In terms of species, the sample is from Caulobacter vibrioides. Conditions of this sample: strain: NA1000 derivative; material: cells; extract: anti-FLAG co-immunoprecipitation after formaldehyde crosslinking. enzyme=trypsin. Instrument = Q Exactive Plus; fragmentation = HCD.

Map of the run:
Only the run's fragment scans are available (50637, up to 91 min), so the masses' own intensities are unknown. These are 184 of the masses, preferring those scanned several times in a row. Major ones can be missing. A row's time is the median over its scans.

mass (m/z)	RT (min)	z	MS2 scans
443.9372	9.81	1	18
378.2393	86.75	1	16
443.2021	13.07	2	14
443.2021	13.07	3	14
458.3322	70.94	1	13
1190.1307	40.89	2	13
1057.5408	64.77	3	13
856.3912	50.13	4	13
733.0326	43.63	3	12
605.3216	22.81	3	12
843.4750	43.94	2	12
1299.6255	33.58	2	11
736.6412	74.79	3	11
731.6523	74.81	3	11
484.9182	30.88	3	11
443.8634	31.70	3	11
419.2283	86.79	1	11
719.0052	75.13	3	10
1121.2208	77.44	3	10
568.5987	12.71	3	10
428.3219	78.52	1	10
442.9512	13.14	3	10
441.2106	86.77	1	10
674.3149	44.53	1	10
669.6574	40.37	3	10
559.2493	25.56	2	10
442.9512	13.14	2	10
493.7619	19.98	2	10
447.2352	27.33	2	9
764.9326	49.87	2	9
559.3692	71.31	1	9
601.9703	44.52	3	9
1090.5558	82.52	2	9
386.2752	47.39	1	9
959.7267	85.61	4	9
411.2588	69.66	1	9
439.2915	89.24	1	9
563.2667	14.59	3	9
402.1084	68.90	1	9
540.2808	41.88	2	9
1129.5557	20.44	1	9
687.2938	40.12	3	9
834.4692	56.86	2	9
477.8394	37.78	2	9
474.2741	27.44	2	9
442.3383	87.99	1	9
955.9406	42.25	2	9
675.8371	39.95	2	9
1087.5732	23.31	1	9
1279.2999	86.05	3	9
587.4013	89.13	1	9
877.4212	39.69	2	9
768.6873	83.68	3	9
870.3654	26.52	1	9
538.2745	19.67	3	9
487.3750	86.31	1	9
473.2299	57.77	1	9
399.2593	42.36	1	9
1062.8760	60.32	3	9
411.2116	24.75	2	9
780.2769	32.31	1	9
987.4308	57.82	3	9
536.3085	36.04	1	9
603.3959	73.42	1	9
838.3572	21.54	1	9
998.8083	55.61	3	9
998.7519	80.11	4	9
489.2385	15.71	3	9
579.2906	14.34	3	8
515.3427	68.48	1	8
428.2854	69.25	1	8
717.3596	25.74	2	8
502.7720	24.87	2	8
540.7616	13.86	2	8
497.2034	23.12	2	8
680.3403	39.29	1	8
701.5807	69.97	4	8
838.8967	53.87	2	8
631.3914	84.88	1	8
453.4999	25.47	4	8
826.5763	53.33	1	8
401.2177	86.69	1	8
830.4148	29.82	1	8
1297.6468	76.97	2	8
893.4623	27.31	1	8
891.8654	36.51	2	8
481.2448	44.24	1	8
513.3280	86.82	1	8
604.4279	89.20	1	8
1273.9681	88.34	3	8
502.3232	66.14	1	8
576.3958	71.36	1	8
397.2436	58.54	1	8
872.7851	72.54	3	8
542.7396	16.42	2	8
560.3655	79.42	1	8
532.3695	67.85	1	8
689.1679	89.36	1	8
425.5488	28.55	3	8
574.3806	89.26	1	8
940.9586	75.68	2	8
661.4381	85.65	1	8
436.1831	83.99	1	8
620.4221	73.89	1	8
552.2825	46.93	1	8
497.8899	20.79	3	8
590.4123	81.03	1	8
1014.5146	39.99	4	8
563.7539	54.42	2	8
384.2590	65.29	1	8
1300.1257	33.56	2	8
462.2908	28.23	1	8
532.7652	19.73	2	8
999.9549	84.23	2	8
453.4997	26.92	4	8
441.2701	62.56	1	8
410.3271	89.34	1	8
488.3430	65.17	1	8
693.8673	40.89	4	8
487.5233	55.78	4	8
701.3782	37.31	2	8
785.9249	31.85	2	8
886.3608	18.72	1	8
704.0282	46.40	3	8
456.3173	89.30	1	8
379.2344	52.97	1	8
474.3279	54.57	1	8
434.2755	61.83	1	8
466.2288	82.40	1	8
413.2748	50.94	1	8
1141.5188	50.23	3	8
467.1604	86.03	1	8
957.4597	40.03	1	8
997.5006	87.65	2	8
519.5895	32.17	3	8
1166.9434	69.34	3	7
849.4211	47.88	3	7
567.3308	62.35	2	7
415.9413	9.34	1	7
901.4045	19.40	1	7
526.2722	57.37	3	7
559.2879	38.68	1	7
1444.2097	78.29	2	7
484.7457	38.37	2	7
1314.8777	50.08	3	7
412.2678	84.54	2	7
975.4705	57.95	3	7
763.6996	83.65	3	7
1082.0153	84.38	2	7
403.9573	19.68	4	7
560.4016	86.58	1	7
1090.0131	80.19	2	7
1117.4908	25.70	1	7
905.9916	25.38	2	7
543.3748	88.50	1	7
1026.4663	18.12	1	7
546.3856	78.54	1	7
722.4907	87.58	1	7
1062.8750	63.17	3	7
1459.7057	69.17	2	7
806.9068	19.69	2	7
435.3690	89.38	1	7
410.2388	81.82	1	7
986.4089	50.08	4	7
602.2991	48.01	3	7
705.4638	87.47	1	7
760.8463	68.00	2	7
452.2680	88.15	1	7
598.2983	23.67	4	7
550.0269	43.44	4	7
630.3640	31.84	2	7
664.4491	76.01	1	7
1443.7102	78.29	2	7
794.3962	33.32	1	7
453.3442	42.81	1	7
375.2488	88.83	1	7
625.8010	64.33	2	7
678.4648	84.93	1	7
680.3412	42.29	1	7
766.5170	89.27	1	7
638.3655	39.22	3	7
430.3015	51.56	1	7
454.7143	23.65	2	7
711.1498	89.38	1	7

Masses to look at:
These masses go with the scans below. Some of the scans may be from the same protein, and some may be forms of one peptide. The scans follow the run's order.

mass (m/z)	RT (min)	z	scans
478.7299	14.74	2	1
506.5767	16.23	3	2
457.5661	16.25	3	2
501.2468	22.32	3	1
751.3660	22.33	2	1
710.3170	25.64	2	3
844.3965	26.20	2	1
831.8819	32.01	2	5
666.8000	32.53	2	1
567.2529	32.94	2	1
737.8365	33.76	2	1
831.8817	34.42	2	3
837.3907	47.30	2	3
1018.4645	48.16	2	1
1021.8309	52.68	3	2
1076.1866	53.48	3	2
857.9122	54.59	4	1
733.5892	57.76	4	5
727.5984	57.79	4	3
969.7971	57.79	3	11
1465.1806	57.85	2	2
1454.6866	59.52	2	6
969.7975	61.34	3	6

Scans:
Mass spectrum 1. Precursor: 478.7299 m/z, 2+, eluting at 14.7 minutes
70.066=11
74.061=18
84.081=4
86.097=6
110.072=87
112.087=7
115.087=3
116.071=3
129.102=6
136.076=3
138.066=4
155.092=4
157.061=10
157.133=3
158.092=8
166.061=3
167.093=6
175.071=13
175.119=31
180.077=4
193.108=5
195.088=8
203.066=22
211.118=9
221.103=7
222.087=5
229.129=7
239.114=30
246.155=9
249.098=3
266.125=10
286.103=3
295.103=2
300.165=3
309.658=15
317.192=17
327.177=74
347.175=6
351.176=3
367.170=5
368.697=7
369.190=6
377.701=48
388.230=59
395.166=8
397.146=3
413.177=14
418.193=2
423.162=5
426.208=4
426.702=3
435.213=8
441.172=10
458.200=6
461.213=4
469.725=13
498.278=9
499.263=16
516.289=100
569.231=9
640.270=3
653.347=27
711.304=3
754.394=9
Peaks accounted for:
175.119  y1
246.155  y2
317.192  y3
388.230  y4
516.289  y5
653.347  y6
327.177  y6^2
754.394  y7
377.701  y7^2
435.213  y8^2
203.066  b2
441.172  b4
569.231  b5
640.270  b6
711.304  b7
158.092  y1-NH3
229.129  y2-NH3
300.165  y3-NH3
499.263  y5-NH3
368.697  y7-H2O^2
369.190  y7-NH3^2
426.208  y8-H2O^2
426.702  y8-NH3^2
286.103  b3-H2O
423.162  b4-H2O
175.071  a2
413.177  a4
469.725  prec-H2O^2
211.118  internal-TH-CO
221.103  internal-TH-H2O
239.114  internal-TH
266.125  internal-HQ
367.170  internal-THQ
74.061  immonium T
110.072  immonium H
112.087  immonium R-NH3
Sequences that fit:
1. SDTHQAAAR - 99%

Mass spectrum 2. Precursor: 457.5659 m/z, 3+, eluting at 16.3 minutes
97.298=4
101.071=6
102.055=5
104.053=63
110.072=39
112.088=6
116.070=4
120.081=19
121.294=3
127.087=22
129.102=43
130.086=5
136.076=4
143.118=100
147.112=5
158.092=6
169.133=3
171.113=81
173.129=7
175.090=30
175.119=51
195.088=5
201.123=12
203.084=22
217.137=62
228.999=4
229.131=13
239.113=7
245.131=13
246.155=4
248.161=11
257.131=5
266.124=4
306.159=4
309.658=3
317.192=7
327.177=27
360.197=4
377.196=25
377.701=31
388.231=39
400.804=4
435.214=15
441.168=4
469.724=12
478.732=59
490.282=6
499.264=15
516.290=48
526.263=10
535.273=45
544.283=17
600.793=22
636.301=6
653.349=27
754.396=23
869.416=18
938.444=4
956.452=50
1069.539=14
Relative to scan 1, the neutral mass is about 414.23 Da heavier. The peaks in common include that scan's y3, y4, y5, y6, y6^2, y7, y7^2 and y8^2.
Peaks accounted for:
175.119  y1
246.155  y2
317.192  y3
388.231  y4
516.290  y5
653.349  y6
327.177  y6^2
754.396  y7
377.701  y7^2
869.416  y8
435.214  y8^2
956.452  y9
478.732  y9^2
1069.539  y10
535.273  y10^2
600.793  y11^2
171.113  b2
158.092  y1-NH3
229.131  y2-NH3
499.264  y5-NH3
938.444  y9-H2O
469.724  y9-H2O^2
526.263  y10-H2O^2
143.118  a2
173.129  internal-LS-CO
175.090  internal-AM-CO
201.123  internal-LS
203.084  internal-AM
217.137  internal-ML-CO
239.113  internal-TH
245.131  internal-ML
266.124  internal-HQ
101.071  immonium Q
104.053  immonium M
110.072  immonium H
112.088  immonium R-NH3
Sequences that fit:
1. VAMLSDTHQAAAR - 99%

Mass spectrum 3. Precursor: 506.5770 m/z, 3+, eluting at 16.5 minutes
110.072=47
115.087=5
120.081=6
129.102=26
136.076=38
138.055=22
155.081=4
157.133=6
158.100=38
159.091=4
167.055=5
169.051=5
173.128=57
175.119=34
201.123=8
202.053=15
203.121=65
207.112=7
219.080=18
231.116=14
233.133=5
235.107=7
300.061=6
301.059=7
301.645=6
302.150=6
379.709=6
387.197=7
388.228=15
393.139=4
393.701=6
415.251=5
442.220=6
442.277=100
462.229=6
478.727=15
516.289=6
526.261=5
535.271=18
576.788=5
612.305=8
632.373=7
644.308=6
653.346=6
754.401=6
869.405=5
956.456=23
Against scan 2, the neutral mass is about 147.03 Da heavier. Shared peaks include scan 2's y4, y5, y6, y7, y8, y9, y9^2 and y10^2.
Peaks accounted for:
175.119  y1
388.228  y4
516.289  y5
653.346  y6
754.401  y7
869.405  y8
956.456  y9
478.727  y9^2
535.271  y10^2
644.308  y12^2
231.116  b2
302.150  b3
526.261  y10-H2O^2
612.305  y12-CH4SO^2
203.121  a2
110.072  immonium H
Sequences that fit:
1. MVAM[Oxidation]LSDTHQAAAR - 99%

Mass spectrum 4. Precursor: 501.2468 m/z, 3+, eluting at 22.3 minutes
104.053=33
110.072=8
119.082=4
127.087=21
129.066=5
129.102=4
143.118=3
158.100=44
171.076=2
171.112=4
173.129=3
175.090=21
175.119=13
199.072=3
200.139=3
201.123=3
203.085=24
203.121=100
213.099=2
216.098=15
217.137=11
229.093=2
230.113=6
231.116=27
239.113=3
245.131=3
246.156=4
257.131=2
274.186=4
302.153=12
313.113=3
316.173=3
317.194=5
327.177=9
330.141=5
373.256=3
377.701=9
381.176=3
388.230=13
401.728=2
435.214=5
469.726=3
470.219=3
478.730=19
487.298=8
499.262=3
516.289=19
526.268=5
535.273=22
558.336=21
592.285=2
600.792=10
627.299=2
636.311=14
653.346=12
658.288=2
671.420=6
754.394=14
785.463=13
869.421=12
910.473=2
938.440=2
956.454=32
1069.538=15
Against scan 3, the neutral mass is about 15.99 Da lighter. Shared peaks include that scan's y4, y5, y6, y7, y8, y9, y9^2 and y10^2. Shifted by that mass, divided by the ion's charge: that scan's y12^2 to 636.311.
Peaks accounted for:
175.119  y1
246.156  y2
317.194  y3
388.230  y4
516.289  y5
653.346  y6
327.177  y6^2
754.394  y7
377.701  y7^2
869.421  y8
435.214  y8^2
956.454  y9
478.730  y9^2
1069.538  y10
535.273  y10^2
600.792  y11^2
636.311  y12^2
231.116  b2
302.153  b3
499.262  y5-NH3
938.440  y9-H2O
469.726  y9-H2O^2
470.219  y9-NH3^2
526.268  y10-H2O^2
592.285  y11-NH3^2
627.299  y12-H2O^2
203.121  a2
143.118  internal-VA-CO
171.112  internal-VA
173.129  internal-LS-CO
175.090  internal-AM-CO
201.123  internal-LS
203.085  internal-AM
217.137  internal-ML-CO
239.113  internal-TH
245.131  internal-ML
104.053  immonium M
110.072  immonium H
Sequences that fit:
1. MVAMLSDTHQAAAR - 99%

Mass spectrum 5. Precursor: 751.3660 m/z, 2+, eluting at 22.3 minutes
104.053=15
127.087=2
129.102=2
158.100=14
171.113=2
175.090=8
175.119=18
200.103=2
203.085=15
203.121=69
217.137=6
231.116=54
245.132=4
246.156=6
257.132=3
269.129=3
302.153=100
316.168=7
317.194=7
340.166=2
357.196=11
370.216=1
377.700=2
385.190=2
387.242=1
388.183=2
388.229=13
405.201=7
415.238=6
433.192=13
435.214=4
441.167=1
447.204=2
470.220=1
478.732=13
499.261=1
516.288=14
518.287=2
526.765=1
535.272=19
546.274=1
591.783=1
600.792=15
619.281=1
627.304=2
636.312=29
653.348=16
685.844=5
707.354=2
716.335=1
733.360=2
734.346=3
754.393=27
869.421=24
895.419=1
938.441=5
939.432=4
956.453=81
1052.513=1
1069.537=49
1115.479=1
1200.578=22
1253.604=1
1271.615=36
Same neutral mass as scan 4, at another charge and at about the same time. The peaks in common include that scan's y8, y8^2, y9, y9^2, y10, y10^2, y11^2 and y12^2.
Peaks accounted for:
175.119  y1
246.156  y2
317.194  y3
388.229  y4
516.288  y5
653.348  y6
754.393  y7
377.700  y7^2
869.421  y8
435.214  y8^2
956.453  y9
478.732  y9^2
1069.537  y10
535.272  y10^2
1200.578  y11
600.792  y11^2
1271.615  y12
636.312  y12^2
685.844  y13^2
231.116  b2
302.153  b3
433.192  b4
546.274  b5
370.216  y4-H2O
499.261  y5-NH3
938.441  y9-H2O
939.432  y9-NH3
470.220  y9-NH3^2
1052.513  y10-NH3
526.765  y10-NH3^2
591.783  y11-H2O^2
1253.604  y12-H2O
627.304  y12-H2O^2
203.121  a2
405.201  a4
171.113  internal-VA
175.090  internal-AM-CO
200.103  internal-QA
203.085  internal-AM
217.137  internal-ML-CO
245.132  internal-ML
316.168  internal-AML
415.238  internal-VAML
104.053  immonium M
Sequences that fit:
1. MVAMLSDTHQAAAR - 99%

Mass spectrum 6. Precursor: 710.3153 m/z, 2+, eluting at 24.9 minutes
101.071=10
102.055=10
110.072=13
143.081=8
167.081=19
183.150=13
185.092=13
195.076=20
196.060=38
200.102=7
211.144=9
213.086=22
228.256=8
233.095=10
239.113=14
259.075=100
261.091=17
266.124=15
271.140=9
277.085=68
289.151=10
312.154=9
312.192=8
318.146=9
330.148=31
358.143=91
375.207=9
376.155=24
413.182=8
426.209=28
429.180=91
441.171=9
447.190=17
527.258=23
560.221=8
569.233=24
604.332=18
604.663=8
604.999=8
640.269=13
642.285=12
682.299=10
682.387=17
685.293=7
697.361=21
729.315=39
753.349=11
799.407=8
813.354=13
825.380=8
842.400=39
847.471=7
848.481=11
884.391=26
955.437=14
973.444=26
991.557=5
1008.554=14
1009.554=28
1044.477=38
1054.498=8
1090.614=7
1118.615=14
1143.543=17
Peaks accounted for:
289.151  y3
426.209  y4
527.258  y5
642.285  y6
729.315  y7
842.400  y8
973.444  y9
1044.477  y10
1143.543  y11
277.085  b2
376.155  b3
447.190  b4
143.081  y2-H2O
271.140  y3-H2O
825.380  y8-NH3
955.437  y9-H2O
213.086  b2-CH4SO
259.075  b2-H2O
312.154  b3-CH4SO
358.143  b3-H2O
429.180  b4-H2O
560.221  b5-H2O
102.055  a1
200.102  internal-QA
239.113  internal-TH
266.124  internal-HQ
318.146  internal-M[Oxidation]VA
441.171  internal-SDTH
101.071  immonium Q
110.072  immonium H
Sequences that fit:
1. EM[Oxidation]VAMLSDTHQAA - 99%

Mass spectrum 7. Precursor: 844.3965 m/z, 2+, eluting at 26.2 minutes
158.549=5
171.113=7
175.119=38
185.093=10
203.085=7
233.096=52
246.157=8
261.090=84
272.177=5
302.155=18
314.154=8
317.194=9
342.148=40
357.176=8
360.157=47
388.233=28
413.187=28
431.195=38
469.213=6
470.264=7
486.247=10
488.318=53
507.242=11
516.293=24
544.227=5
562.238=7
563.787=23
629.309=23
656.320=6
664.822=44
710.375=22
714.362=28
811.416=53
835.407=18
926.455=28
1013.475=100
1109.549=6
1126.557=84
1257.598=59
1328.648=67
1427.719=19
Against scan 4, this peptide measures about 186.06 Da heavier. Shared peaks include scan 4's y1, y2, y3, y4 and y5.
Peaks accounted for:
175.119  y1
246.157  y2
317.194  y3
388.233  y4
516.293  y5
710.375  y6
811.416  y7
926.455  y8
1013.475  y9
507.242  y9^2
1126.557  y10
563.787  y10^2
1257.598  y11
629.309  y11^2
1328.648  y12
664.822  y12^2
1427.719  y13
714.362  y13^2
261.090  b2
360.157  b3
431.195  b4
562.238  b5
1109.549  y10-NH3
656.320  y12-NH3^2
342.148  b3-H2O
413.187  b4-H2O
544.227  b5-H2O
233.096  a2
835.407  prec-H2O^2
171.113  internal-VA
203.085  internal-AM
302.155  internal-MVA
Sequences that fit:
1. EMVAMLSDTH[Carbamidomethyl]QAAAR - 90%

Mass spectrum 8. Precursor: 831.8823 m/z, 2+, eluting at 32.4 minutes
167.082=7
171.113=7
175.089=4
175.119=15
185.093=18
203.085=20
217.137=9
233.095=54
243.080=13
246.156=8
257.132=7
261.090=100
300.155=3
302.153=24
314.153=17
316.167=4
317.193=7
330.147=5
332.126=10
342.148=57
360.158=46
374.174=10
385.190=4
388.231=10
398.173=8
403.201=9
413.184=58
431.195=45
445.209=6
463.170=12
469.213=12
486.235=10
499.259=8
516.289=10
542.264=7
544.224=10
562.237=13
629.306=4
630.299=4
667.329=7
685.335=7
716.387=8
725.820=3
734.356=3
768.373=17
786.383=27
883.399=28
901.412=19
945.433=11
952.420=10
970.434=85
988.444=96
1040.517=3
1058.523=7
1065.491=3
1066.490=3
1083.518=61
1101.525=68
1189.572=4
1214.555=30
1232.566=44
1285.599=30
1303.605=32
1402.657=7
Peaks accounted for: no assignments
Sequences that fit: unidentified

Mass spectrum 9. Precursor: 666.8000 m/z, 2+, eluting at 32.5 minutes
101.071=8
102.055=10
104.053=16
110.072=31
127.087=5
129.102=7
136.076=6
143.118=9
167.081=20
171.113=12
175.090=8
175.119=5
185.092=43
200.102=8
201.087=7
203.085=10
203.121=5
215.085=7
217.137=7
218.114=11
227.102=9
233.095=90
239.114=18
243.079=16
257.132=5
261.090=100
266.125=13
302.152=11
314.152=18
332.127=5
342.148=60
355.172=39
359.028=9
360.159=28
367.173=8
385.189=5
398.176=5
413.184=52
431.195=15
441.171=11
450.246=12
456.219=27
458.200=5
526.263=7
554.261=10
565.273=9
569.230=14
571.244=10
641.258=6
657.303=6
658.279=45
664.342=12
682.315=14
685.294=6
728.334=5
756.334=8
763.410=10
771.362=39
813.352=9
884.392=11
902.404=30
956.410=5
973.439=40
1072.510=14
Against scan 7, the neutral mass is about 355.19 Da lighter. Shared peaks include that scan's b2, b3 and b4. Moved by the same mass: scan 7's y7 to 456.219 (y4 here), y9 to 658.279 (y6 here), y10 to 771.362 (y7 here), y11 to 902.404 (y8 here), y12 to 973.439 (y9 here).
Peaks accounted for:
218.114  y2
355.172  y3
456.219  y4
571.244  y5
658.279  y6
771.362  y7
902.404  y8
973.439  y9
1072.510  y10
261.090  b2
360.159  b3
431.195  b4
200.102  y2-H2O
201.087  y2-NH3
641.258  y6-NH3
884.392  y8-H2O
956.410  y9-NH3
243.079  b2-H2O
342.148  b3-H2O
413.184  b4-H2O
657.303  b6-H2O
102.055  a1
233.095  a2
143.118  internal-VA-CO
171.113  internal-VA
175.090  internal-AM-CO
203.085  internal-AM
239.114  internal-TH
266.125  internal-HQ
302.152  internal-MVA
367.173  internal-THQ
441.171  internal-SDTH
101.071  immonium Q
104.053  immonium M
110.072  immonium H
Sequences that fit:
1. EMVAMLSDTHQA - 99%

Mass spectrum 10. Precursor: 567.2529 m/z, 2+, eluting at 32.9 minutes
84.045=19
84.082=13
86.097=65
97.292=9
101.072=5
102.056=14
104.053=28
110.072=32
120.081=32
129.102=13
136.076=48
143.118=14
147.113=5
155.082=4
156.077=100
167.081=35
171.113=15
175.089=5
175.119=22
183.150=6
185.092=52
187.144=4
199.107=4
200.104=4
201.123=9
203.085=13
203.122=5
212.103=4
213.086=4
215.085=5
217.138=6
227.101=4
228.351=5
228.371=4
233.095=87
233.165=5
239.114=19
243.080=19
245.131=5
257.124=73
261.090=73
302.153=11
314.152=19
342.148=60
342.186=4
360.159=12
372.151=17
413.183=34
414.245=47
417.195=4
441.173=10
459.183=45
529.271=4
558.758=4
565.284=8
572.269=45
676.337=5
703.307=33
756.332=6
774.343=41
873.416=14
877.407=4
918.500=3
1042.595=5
Relative to scan 9, this peptide measures about 199.09 Da lighter. The peaks in common include scan 9's b2 and b3. Moved by the same mass: that scan's y3 to 156.077 (y1 here), y4 to 257.124 (y2 here), y5 to 372.151 (y3 here), y6 to 459.183 (y4 here), y7 to 572.269 (y5 here).
Peaks accounted for:
156.077  y1
257.124  y2
372.151  y3
459.183  y4
572.269  y5
703.307  y6
774.343  y7
873.416  y8
261.090  b2
360.159  b3
239.114  y2-H2O
441.173  y4-H2O
756.332  y7-H2O
243.080  b2-H2O
342.148  b3-H2O
413.183  b4-H2O
102.056  a1
233.095  a2
143.118  internal-VA-CO
171.113  internal-VA
175.089  internal-AM-CO
201.123  internal-LS
203.085  internal-AM
217.138  internal-ML-CO
245.131  internal-ML
302.153  internal-MVA
417.195  internal-LSDT
84.045  immonium E-H2O
86.097  immonium L/I
104.053  immonium M
110.072  immonium H
Sequences that fit:
1. EMVAMLSDTH - 99%

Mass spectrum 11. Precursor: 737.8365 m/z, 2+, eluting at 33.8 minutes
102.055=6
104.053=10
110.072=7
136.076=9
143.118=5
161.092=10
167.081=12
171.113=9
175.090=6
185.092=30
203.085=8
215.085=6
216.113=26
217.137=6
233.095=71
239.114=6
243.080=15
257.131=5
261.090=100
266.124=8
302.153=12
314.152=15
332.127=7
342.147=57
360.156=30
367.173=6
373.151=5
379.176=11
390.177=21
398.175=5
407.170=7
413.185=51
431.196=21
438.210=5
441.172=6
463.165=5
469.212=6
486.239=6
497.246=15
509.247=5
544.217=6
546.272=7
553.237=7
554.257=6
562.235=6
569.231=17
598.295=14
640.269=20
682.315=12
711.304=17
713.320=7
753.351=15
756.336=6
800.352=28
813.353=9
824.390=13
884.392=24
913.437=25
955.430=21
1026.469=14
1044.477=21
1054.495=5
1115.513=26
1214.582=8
Against scan 9, the neutral mass is about 142.07 Da heavier. Shared peaks include scan 9's b2, b3 and b4. Moved by the same mass: scan 9's y3 to 497.246 (y5 here), y4 to 598.295 (y6 here), y5 to 713.320 (y7 here), y6 to 800.352 (y8 here), y7 to 913.437 (y9 here).
Peaks accounted for:
161.092  y2
497.246  y5
598.295  y6
713.320  y7
800.352  y8
913.437  y9
1044.477  y10
1115.513  y11
1214.582  y12
261.090  b2
360.156  b3
431.196  b4
562.235  b5
1026.469  y10-H2O
243.080  b2-H2O
342.147  b3-H2O
413.185  b4-H2O
102.055  a1
233.095  a2
143.118  internal-VA-CO
171.113  internal-VA
175.090  internal-AM-CO
203.085  internal-AM
239.114  internal-TH
266.124  internal-HQ
302.153  internal-MVA
367.173  internal-THQ
438.210  internal-THQA
441.172  internal-SDTH
104.053  immonium M
110.072  immonium H
Sequences that fit:
1. EMVAMLSDTHQAAA - 99%

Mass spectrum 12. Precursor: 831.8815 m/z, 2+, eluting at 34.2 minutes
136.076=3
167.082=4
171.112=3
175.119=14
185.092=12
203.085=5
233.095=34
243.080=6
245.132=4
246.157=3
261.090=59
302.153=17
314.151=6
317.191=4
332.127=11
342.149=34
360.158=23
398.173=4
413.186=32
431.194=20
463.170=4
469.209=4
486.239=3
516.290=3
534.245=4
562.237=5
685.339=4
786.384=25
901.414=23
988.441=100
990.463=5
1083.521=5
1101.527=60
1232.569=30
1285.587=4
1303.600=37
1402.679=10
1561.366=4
Peaks accounted for: no assignments
Sequences that fit: unknown

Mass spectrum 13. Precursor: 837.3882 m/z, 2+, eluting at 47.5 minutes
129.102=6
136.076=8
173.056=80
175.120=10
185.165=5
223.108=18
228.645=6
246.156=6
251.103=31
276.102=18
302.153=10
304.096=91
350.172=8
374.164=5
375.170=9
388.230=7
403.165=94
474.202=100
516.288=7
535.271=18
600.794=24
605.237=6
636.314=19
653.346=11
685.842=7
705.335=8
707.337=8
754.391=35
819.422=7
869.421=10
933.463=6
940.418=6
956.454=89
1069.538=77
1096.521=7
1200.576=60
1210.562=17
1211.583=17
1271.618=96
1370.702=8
Against scan 7, the neutral mass is about 14.02 Da lighter. Shared peaks include scan 7's y1, y2, y4 and y5.
Peaks accounted for:
175.120  y1
246.156  y2
388.230  y4
516.288  y5
653.346  y6
754.391  y7
869.421  y8
956.454  y9
1069.538  y10
535.271  y10^2
1200.576  y11
600.794  y11^2
1271.618  y12
636.314  y12^2
685.842  y13^2
173.056  b1
304.096  b2
403.165  b3
474.202  b4
605.237  b5
276.102  a2
375.170  a3
302.153  internal-MVA
Sequences that fit:
1. [Carbamyl]-EMVAMLSDTHQAAAR - 90%

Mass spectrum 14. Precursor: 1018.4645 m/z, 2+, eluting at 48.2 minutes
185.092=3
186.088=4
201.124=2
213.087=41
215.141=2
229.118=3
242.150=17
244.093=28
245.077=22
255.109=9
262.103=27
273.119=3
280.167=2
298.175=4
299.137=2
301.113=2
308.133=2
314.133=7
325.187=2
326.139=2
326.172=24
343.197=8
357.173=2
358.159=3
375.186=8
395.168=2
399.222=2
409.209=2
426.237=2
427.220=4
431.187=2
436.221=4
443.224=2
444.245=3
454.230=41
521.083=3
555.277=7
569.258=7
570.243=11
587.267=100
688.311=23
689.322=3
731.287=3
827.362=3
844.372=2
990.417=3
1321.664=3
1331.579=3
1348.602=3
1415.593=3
Peaks accounted for:
262.103  y2
375.186  y3
587.267  y5
688.311  y6
186.088  b2
273.119  b3
431.187  b5
731.287  b8
844.372  b9
1348.602  b13
244.093  y2-H2O
245.077  y2-NH3
357.173  y3-H2O
358.159  y3-NH3
569.258  y5-H2O
570.243  y5-NH3
255.109  b3-H2O
827.362  b9-NH3
990.417  b10-NH3
1331.579  b13-NH3
185.092  internal-PD-CO
201.124  internal-DL-CO
213.087  internal-PD
229.118  internal-DL
242.150  internal-LQ
301.113  internal-AND
314.133  internal-TPD
326.172  internal-PDL
427.220  internal-LTPD
443.224  internal-NNLT
454.230  internal-PDLQ
Sequences that fit:
1. ANSASANDLYNNLTPDLQD - 99%

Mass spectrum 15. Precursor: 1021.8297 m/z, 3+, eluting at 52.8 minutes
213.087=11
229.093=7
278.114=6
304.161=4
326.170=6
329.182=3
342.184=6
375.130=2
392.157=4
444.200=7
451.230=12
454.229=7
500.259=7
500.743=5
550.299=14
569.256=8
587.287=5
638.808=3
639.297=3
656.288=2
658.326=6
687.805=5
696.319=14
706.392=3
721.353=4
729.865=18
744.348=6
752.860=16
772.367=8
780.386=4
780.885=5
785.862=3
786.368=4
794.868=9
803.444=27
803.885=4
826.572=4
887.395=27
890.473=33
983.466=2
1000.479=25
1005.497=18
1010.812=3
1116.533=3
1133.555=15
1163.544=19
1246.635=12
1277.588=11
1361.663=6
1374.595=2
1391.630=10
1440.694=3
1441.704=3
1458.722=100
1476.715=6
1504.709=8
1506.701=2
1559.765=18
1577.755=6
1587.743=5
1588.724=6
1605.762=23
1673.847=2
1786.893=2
Peaks accounted for:
304.161  y2
451.230  y3
550.299  y4
706.392  y6
803.444  y7
890.473  y8
1005.497  y9
1133.555  y10
1246.635  y11
1361.663  y12
1458.722  y13
729.865  y13^2
1559.765  y14
780.386  y14^2
1786.893  y16
342.184  b3
500.259  b5
587.287  b6
658.326  b7
772.367  b8
887.395  b9
444.200  b9^2
1000.479  b10
500.743  b10^2
1163.544  b11
1277.588  b12
639.297  b12^2
1391.630  b13
696.319  b13^2
1504.709  b14
752.860  b14^2
1605.762  b15
1116.533  y10-NH3
1441.704  y13-NH3
721.353  y13-NH3^2
1374.595  b13-NH3
687.805  b13-NH3^2
744.348  b14-NH3^2
1587.743  b15-H2O
1588.724  b15-NH3
794.868  b15-NH3^2
1476.715  a14
1577.755  a15
213.087  internal-PD
229.093  internal-NN
278.114  internal-YN
326.170  internal-PDL
329.182  internal-NLT
392.157  internal-YNN
454.229  internal-PDLQ
569.256  internal-PDLQD
656.288  internal-PDLQDS
780.885  y14^2 isotope
Sequences that fit:
1. RANSASANDLYNNLTPDLQDSPGVVFER - 99%

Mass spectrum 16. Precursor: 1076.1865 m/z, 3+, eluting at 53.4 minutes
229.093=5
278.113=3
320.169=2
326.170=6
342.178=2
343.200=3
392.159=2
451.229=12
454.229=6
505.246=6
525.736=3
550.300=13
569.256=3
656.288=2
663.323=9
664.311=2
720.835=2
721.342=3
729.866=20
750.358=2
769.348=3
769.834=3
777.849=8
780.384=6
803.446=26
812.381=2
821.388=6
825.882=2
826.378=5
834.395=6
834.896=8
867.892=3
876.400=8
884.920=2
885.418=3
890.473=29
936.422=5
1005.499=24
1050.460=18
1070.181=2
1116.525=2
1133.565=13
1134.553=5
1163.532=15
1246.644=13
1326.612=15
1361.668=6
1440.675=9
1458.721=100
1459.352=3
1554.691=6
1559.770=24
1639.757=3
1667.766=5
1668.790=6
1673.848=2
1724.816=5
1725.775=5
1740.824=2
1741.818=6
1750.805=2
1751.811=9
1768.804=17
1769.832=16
Compared with scan 15, this peptide measures about 163.07 Da heavier. The peaks in common include that scan's y9, y10, y11, y12, y13, y13^2, y14 and y14^2. Moved by the same mass: scan 15's b3 to 505.246 (b4 here), b5 to 663.323 (b6 here), b6 to 750.358 (b7 here), b7 to 821.388 (b8 here), b9 to 1050.460 (b10 here).
Peaks accounted for:
451.229  y3
550.300  y4
803.446  y7
890.473  y8
1005.499  y9
1133.565  y10
1246.644  y11
1361.668  y12
1458.721  y13
729.866  y13^2
1559.770  y14
780.384  y14^2
320.169  b2
505.246  b4
663.323  b6
750.358  b7
821.388  b8
1050.460  b10
525.736  b10^2
1163.532  b11
1326.612  b12
1440.675  b13
720.835  b13^2
1554.691  b14
777.849  b14^2
1667.766  b15
834.395  b15^2
1768.804  b16
884.920  b16^2
1116.525  y10-NH3
721.342  y13-NH3^2
769.348  b14-NH3^2
825.882  b15-NH3^2
1750.805  b16-H2O
1751.811  b16-NH3
876.400  b16-NH3^2
1740.824  a16
1070.181  prec-H2O^3
229.093  internal-NN
278.113  internal-YN
326.170  internal-PDL
342.178  internal-NNL
392.159  internal-YNN
454.229  internal-PDLQ
569.256  internal-PDLQD
656.288  internal-PDLQDS
834.896  b15^2 isotope
885.418  b16^2 isotope
Sequences that fit:
1. YRANSASANDLYNNLTPDLQDSPGVVFER - 99%

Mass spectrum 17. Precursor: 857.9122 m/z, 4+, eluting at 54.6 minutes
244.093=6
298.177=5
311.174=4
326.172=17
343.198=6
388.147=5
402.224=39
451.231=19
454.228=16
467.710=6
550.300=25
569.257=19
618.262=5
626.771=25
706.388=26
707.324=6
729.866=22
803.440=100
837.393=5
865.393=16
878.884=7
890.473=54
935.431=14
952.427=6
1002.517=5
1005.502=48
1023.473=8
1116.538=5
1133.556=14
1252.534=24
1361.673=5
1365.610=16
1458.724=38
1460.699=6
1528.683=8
Relative to scan 16, this peptide measures about 202.08 Da heavier. Shared peaks include that scan's y4, y7, y8, y9, y10, y12, y13 and y13^2. Shifted by that mass: scan 16's b4 to 707.324 (b6 here), b6 to 865.393 (b8 here), b7 to 952.427 (b9 here), b8 to 1023.473 (b10 here), b10 to 1252.534 (b12 here).
Peaks accounted for:
451.231  y3
550.300  y4
706.388  y6
803.440  y7
402.224  y7^2
890.473  y8
1005.502  y9
1133.556  y10
1361.673  y12
1458.724  y13
729.866  y13^2
707.324  b6
865.393  b8
952.427  b9
1023.473  b10
569.257  b11^2
1252.534  b12
626.771  b12^2
1365.610  b13
1528.683  b14
878.884  b16^2
935.431  b17^2
1116.538  y10-NH3
467.710  b9-H2O^2
618.262  b12-NH3^2
244.093  internal-QD
326.172  internal-PDL
388.147  internal-SAND
454.228  internal-PDLQ
Sequences that fit:
1. MAYRANSASANDLYNNLTPDLQDSPGVVFER - 99%

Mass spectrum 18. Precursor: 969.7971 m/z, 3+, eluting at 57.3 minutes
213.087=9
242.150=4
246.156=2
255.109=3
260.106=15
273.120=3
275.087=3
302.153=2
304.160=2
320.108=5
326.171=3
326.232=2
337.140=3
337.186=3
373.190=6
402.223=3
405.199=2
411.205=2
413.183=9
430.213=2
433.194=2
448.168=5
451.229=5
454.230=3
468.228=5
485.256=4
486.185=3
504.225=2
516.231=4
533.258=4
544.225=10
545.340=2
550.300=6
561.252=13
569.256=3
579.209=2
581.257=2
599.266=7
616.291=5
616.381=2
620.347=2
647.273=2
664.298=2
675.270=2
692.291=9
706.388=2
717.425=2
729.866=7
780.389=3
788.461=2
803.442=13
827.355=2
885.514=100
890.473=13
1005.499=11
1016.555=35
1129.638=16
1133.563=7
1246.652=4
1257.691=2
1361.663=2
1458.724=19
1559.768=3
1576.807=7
Against scan 15, this peptide measures about 156.10 Da lighter. Shared peaks include that scan's y9, y10, y11, y12, y13, y13^2, y14 and y14^2.
Peaks accounted for:
304.160  y2
451.229  y3
550.300  y4
706.388  y6
803.442  y7
402.223  y7^2
890.473  y8
1005.499  y9
1133.563  y10
1246.652  y11
1361.663  y12
1458.724  y13
729.866  y13^2
1559.768  y14
780.389  y14^2
273.120  b3
255.109  b3-H2O
413.183  b5-H2O
827.355  b9-NH3
326.171  internal-PDL
454.230  internal-PDLQ
569.256  internal-PDLQD
Sequences that fit:
1. ANSASANDLYNNLTPDLQDSPGVVFER - 99%

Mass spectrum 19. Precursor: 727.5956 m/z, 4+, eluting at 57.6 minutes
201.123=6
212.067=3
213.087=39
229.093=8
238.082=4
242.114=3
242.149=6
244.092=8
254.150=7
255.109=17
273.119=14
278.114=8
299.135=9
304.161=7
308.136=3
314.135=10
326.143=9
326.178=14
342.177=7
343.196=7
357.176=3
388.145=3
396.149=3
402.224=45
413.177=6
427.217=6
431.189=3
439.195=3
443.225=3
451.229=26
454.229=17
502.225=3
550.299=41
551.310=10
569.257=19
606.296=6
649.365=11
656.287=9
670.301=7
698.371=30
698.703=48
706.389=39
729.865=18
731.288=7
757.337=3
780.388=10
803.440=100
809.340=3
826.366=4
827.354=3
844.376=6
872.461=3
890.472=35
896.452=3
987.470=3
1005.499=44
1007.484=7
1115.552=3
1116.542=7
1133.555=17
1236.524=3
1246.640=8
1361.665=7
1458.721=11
The same neutral mass as scan 18, at another charge and at about the same time. The peaks in common include scan 18's y8, y9, y10, y11, y12, y13, y13^2 and y14^2.
Peaks accounted for:
304.161  y2
451.229  y3
550.299  y4
649.365  y5
706.389  y6
803.440  y7
402.224  y7^2
890.472  y8
1005.499  y9
1133.555  y10
1246.640  y11
1361.665  y12
1458.721  y13
729.865  y13^2
780.388  y14^2
273.119  b3
431.189  b5
502.225  b6
731.288  b8
844.376  b9
872.461  y8-H2O
1115.552  y10-H2O
255.109  b3-H2O
326.143  b4-H2O
413.177  b5-H2O
826.366  b9-H2O
827.354  b9-NH3
213.087  internal-PD
229.093  internal-NN
242.114  internal-SPG
242.149  internal-LQ
244.092  internal-QD
254.150  internal-PGV
278.114  internal-YN
314.135  internal-TPD
342.177  internal-NNL
357.176  internal-DLQ
388.145  internal-SAND
427.217  internal-LTPD
443.225  internal-NNLT
454.229  internal-PDLQ
569.257  internal-PDLQD
656.287  internal-PDLQDS
Sequences that fit:
1. ANSASANDLYNNLTPDLQDSPGVVFER - 90%

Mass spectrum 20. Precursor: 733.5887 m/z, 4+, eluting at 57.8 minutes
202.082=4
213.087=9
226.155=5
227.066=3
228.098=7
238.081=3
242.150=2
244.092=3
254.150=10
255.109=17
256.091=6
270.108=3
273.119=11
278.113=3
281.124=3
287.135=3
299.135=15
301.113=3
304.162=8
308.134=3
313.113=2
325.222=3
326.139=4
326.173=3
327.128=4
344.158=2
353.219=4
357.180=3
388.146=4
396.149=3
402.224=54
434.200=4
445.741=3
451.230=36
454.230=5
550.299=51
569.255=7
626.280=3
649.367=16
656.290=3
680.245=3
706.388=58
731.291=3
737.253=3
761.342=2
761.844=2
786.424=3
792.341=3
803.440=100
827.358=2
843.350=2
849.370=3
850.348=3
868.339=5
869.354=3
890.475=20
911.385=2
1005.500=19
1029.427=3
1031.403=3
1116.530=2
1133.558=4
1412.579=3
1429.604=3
Relative to scan 18, this peptide measures about 23.96 Da heavier. The peaks in common include scan 18's y3, y4, y6, y7, y7^2, y8, y9 and y10.
Peaks accounted for:
304.162  y2
451.230  y3
550.299  y4
649.367  y5
706.388  y6
803.440  y7
402.224  y7^2
890.475  y8
445.741  y8^2
1005.500  y9
1133.558  y10
273.119  b3
344.158  b4
868.339  b9
1031.403  b10
287.135  y2-NH3
434.200  y3-NH3
1116.530  y10-NH3
255.109  b3-H2O
256.091  b3-NH3
327.128  b4-NH3
202.082  internal-NS
213.087  internal-PD
242.150  internal-LQ
244.092  internal-QD
254.150  internal-PGV
278.113  internal-YN
326.173  internal-PDL
353.219  internal-PGVV
454.230  internal-PDLQ
569.255  internal-PDLQD
656.290  internal-PDLQDS
Sequences that fit:
1. ANSASANDLYNNLTPDLQDSPGVVFER + an aluminium ion in place of three protons (+23.958 Da) (site open) - 90%

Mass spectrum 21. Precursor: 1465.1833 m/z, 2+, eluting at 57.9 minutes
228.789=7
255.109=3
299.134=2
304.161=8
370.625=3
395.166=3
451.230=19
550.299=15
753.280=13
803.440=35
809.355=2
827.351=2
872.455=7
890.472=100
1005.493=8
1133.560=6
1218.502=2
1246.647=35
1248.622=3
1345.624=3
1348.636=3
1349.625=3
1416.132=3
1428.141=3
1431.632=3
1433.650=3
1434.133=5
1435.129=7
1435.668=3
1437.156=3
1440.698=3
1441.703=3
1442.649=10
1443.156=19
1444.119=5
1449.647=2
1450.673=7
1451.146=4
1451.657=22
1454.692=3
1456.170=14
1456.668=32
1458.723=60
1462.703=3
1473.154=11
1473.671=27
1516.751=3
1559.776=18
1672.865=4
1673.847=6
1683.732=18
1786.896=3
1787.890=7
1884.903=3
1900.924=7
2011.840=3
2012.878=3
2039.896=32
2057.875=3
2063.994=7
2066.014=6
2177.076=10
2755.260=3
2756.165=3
Against scan 18, the neutral mass is about 21.98 Da heavier. Shared peaks include that scan's y4, y7, y8, y9, y10, y11, y13 and y14.
Peaks accounted for:
304.161  y2
451.230  y3
550.299  y4
803.440  y7
890.472  y8
1005.493  y9
1133.560  y10
1246.647  y11
1458.723  y13
1559.776  y14
1672.865  y15
1786.896  y16
1900.924  y17
2063.994  y18
2177.076  y19
753.280  b8
1683.732  b16
2039.896  b19
2755.260  b26
872.455  y8-H2O
1440.698  y13-H2O
1441.703  y13-NH3
255.109  b3-H2O
1456.170  prec-H2O^2
1456.668  prec-NH3^2
Sequences that fit:
1. ANSASANDLYNNLTPDLQDSPGVVFER, carrying a sodium ion in place of a proton (+21.982 Da) at an undetermined site - 90%

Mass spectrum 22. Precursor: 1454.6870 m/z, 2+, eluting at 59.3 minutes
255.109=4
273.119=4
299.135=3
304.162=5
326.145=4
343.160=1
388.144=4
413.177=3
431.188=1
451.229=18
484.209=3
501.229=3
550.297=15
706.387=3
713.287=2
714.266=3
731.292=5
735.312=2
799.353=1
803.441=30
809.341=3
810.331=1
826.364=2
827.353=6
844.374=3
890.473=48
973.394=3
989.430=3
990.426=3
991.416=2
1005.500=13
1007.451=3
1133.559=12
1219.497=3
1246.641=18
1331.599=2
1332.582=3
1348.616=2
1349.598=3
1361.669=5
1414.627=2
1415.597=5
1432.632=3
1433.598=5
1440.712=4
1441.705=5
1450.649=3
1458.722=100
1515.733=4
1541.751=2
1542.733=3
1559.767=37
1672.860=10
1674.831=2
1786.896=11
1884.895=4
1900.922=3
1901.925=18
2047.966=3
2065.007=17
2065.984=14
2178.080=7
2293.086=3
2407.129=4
Against scan 18, the neutral mass is about 0.99 Da heavier. Recurring here: scan 18's y7, y8, y9, y10, y11, y12, y13 and y14.
Peaks accounted for:
304.162  y2
451.229  y3
550.297  y4
706.387  y6
803.441  y7
890.473  y8
1005.500  y9
1133.559  y10
1246.641  y11
1361.669  y12
1458.722  y13
1559.767  y14
1672.860  y15
1786.896  y16
1901.925  y17
2178.080  y19
2293.086  y20
2407.129  y21
273.119  b3
431.188  b5
731.292  b8
844.374  b9
1007.451  b10
1349.598  b13
1450.649  b14
1440.712  y13-H2O
1441.705  y13-NH3
1541.751  y14-H2O
1542.733  y14-NH3
1884.895  y17-NH3
2047.966  y18-NH3
255.109  b3-H2O
326.145  b4-H2O
413.177  b5-H2O
713.287  b8-H2O
714.266  b8-NH3
826.364  b9-H2O
827.353  b9-NH3
989.430  b10-H2O
1219.497  b12-NH3
1332.582  b13-NH3
1432.632  b14-H2O
343.160  internal-NDL
388.144  internal-SAND
990.426  b10-H2O isotope
Sequences that fit:
1. ANSASANDLYN[Deamidated]NLTPDLQDSPGVVFER - 98%

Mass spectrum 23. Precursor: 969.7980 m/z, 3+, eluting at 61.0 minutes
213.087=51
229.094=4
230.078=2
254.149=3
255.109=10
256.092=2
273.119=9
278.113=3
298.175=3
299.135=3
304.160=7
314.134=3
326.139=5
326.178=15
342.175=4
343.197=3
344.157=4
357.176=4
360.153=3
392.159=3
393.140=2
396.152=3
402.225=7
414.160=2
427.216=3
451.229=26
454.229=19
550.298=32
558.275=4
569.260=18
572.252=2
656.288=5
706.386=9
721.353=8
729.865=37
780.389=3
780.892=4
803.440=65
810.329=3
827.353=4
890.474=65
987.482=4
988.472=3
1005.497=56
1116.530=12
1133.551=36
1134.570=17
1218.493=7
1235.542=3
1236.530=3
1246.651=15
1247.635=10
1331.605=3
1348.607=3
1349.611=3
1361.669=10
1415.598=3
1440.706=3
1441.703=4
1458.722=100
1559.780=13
Same precursor as scan 18, but 4 min later. Recurring here: that scan's y9, y10, y11, y12, y13, y13^2, y14 and y14^2.
Peaks accounted for:
304.160  y2
451.229  y3
550.298  y4
706.386  y6
803.440  y7
402.225  y7^2
890.474  y8
1005.497  y9
1133.551  y10
1246.651  y11
1361.669  y12
1458.722  y13
729.865  y13^2
1559.780  y14
780.389  y14^2
273.119  b3
344.157  b4
1235.542  b12
1348.607  b13
987.482  y9-H2O
988.472  y9-NH3
1116.530  y10-NH3
558.275  y10-H2O^2
1440.706  y13-H2O
1441.703  y13-NH3
721.353  y13-NH3^2
255.109  b3-H2O
256.092  b3-NH3
414.160  b5-NH3
827.353  b9-NH3
1218.493  b12-NH3
213.087  internal-PD
229.094  internal-NN
230.078  internal-ND
254.149  internal-PGV
278.113  internal-YN
314.134  internal-TPD
342.175  internal-NNL
357.176  internal-DLQ
360.153  internal-NSAS
392.159  internal-YNN
427.216  internal-LTPD
454.229  internal-PDLQ
569.260  internal-PDLQD
656.288  internal-PDLQDS
780.892  y14^2 isotope
1349.611  b13 isotope
Sequences that fit:
1. ANSASANDLYNNLTPDLQDSPGVVFER - 99%

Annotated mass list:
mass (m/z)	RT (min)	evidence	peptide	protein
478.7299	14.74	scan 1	SDTHQAAAR	sdpA
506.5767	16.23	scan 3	MVAM[Oxidation]LSDTHQAAAR	sdpA
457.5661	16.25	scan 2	VAMLSDTHQAAAR	sdpA
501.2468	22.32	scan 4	MVAMLSDTHQAAAR	sdpA
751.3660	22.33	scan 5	MVAMLSDTHQAAAR	sdpA
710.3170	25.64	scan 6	EM[Oxidation]VAMLSDTHQAA	sdpA
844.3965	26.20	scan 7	EMVAMLSDTH[Carbamidomethyl]QAAAR	sdpA
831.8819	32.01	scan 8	unknown	-
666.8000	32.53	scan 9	EMVAMLSDTHQA	sdpA
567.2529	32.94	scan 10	EMVAMLSDTH	sdpA
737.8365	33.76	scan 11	EMVAMLSDTHQAAA	sdpA
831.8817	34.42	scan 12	unknown	-
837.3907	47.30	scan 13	[Carbamyl]-EMVAMLSDTHQAAAR	sdpA
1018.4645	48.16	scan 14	ANSASANDLYNNLTPDLQD	sdpA
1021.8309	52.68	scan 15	RANSASANDLYNNLTPDLQDSPGVVFER	sdpA
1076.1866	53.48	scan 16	YRANSASANDLYNNLTPDLQDSPGVVFER	sdpA
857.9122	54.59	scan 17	MAYRANSASANDLYNNLTPDLQDSPGVVFER	sdpA
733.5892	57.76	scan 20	ANSASANDLYNNLTPDLQDSPGVVFER and an aluminium ion in place of three protons (+23.958 Da), position not fixed by the fragments	sdpA
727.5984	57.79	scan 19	ANSASANDLYNNLTPDLQDSPGVVFER	sdpA
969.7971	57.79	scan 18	ANSASANDLYNNLTPDLQDSPGVVFER	sdpA
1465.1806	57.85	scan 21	ANSASANDLYNNLTPDLQDSPGVVFER with a sodium ion in place of a proton (+21.982 Da); the site is not settled	sdpA
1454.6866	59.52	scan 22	ANSASANDLYN[Deamidated]NLTPDLQDSPGVVFER	sdpA
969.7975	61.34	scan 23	ANSASANDLYNNLTPDLQDSPGVVFER	sdpA

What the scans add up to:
- Scans 1, 2, 3, 4, 5, 6, 7, 9, 10, 11, 13, 14, 15, 16, 17, 18, 19, 20, 21, 22 and 23: 13 peptides of Soluble lytic murein transglycosylase SdpA (sdpA, A0A0H3C7P1). These scans cover residues 224-238 and 241-271 of its 699 residues.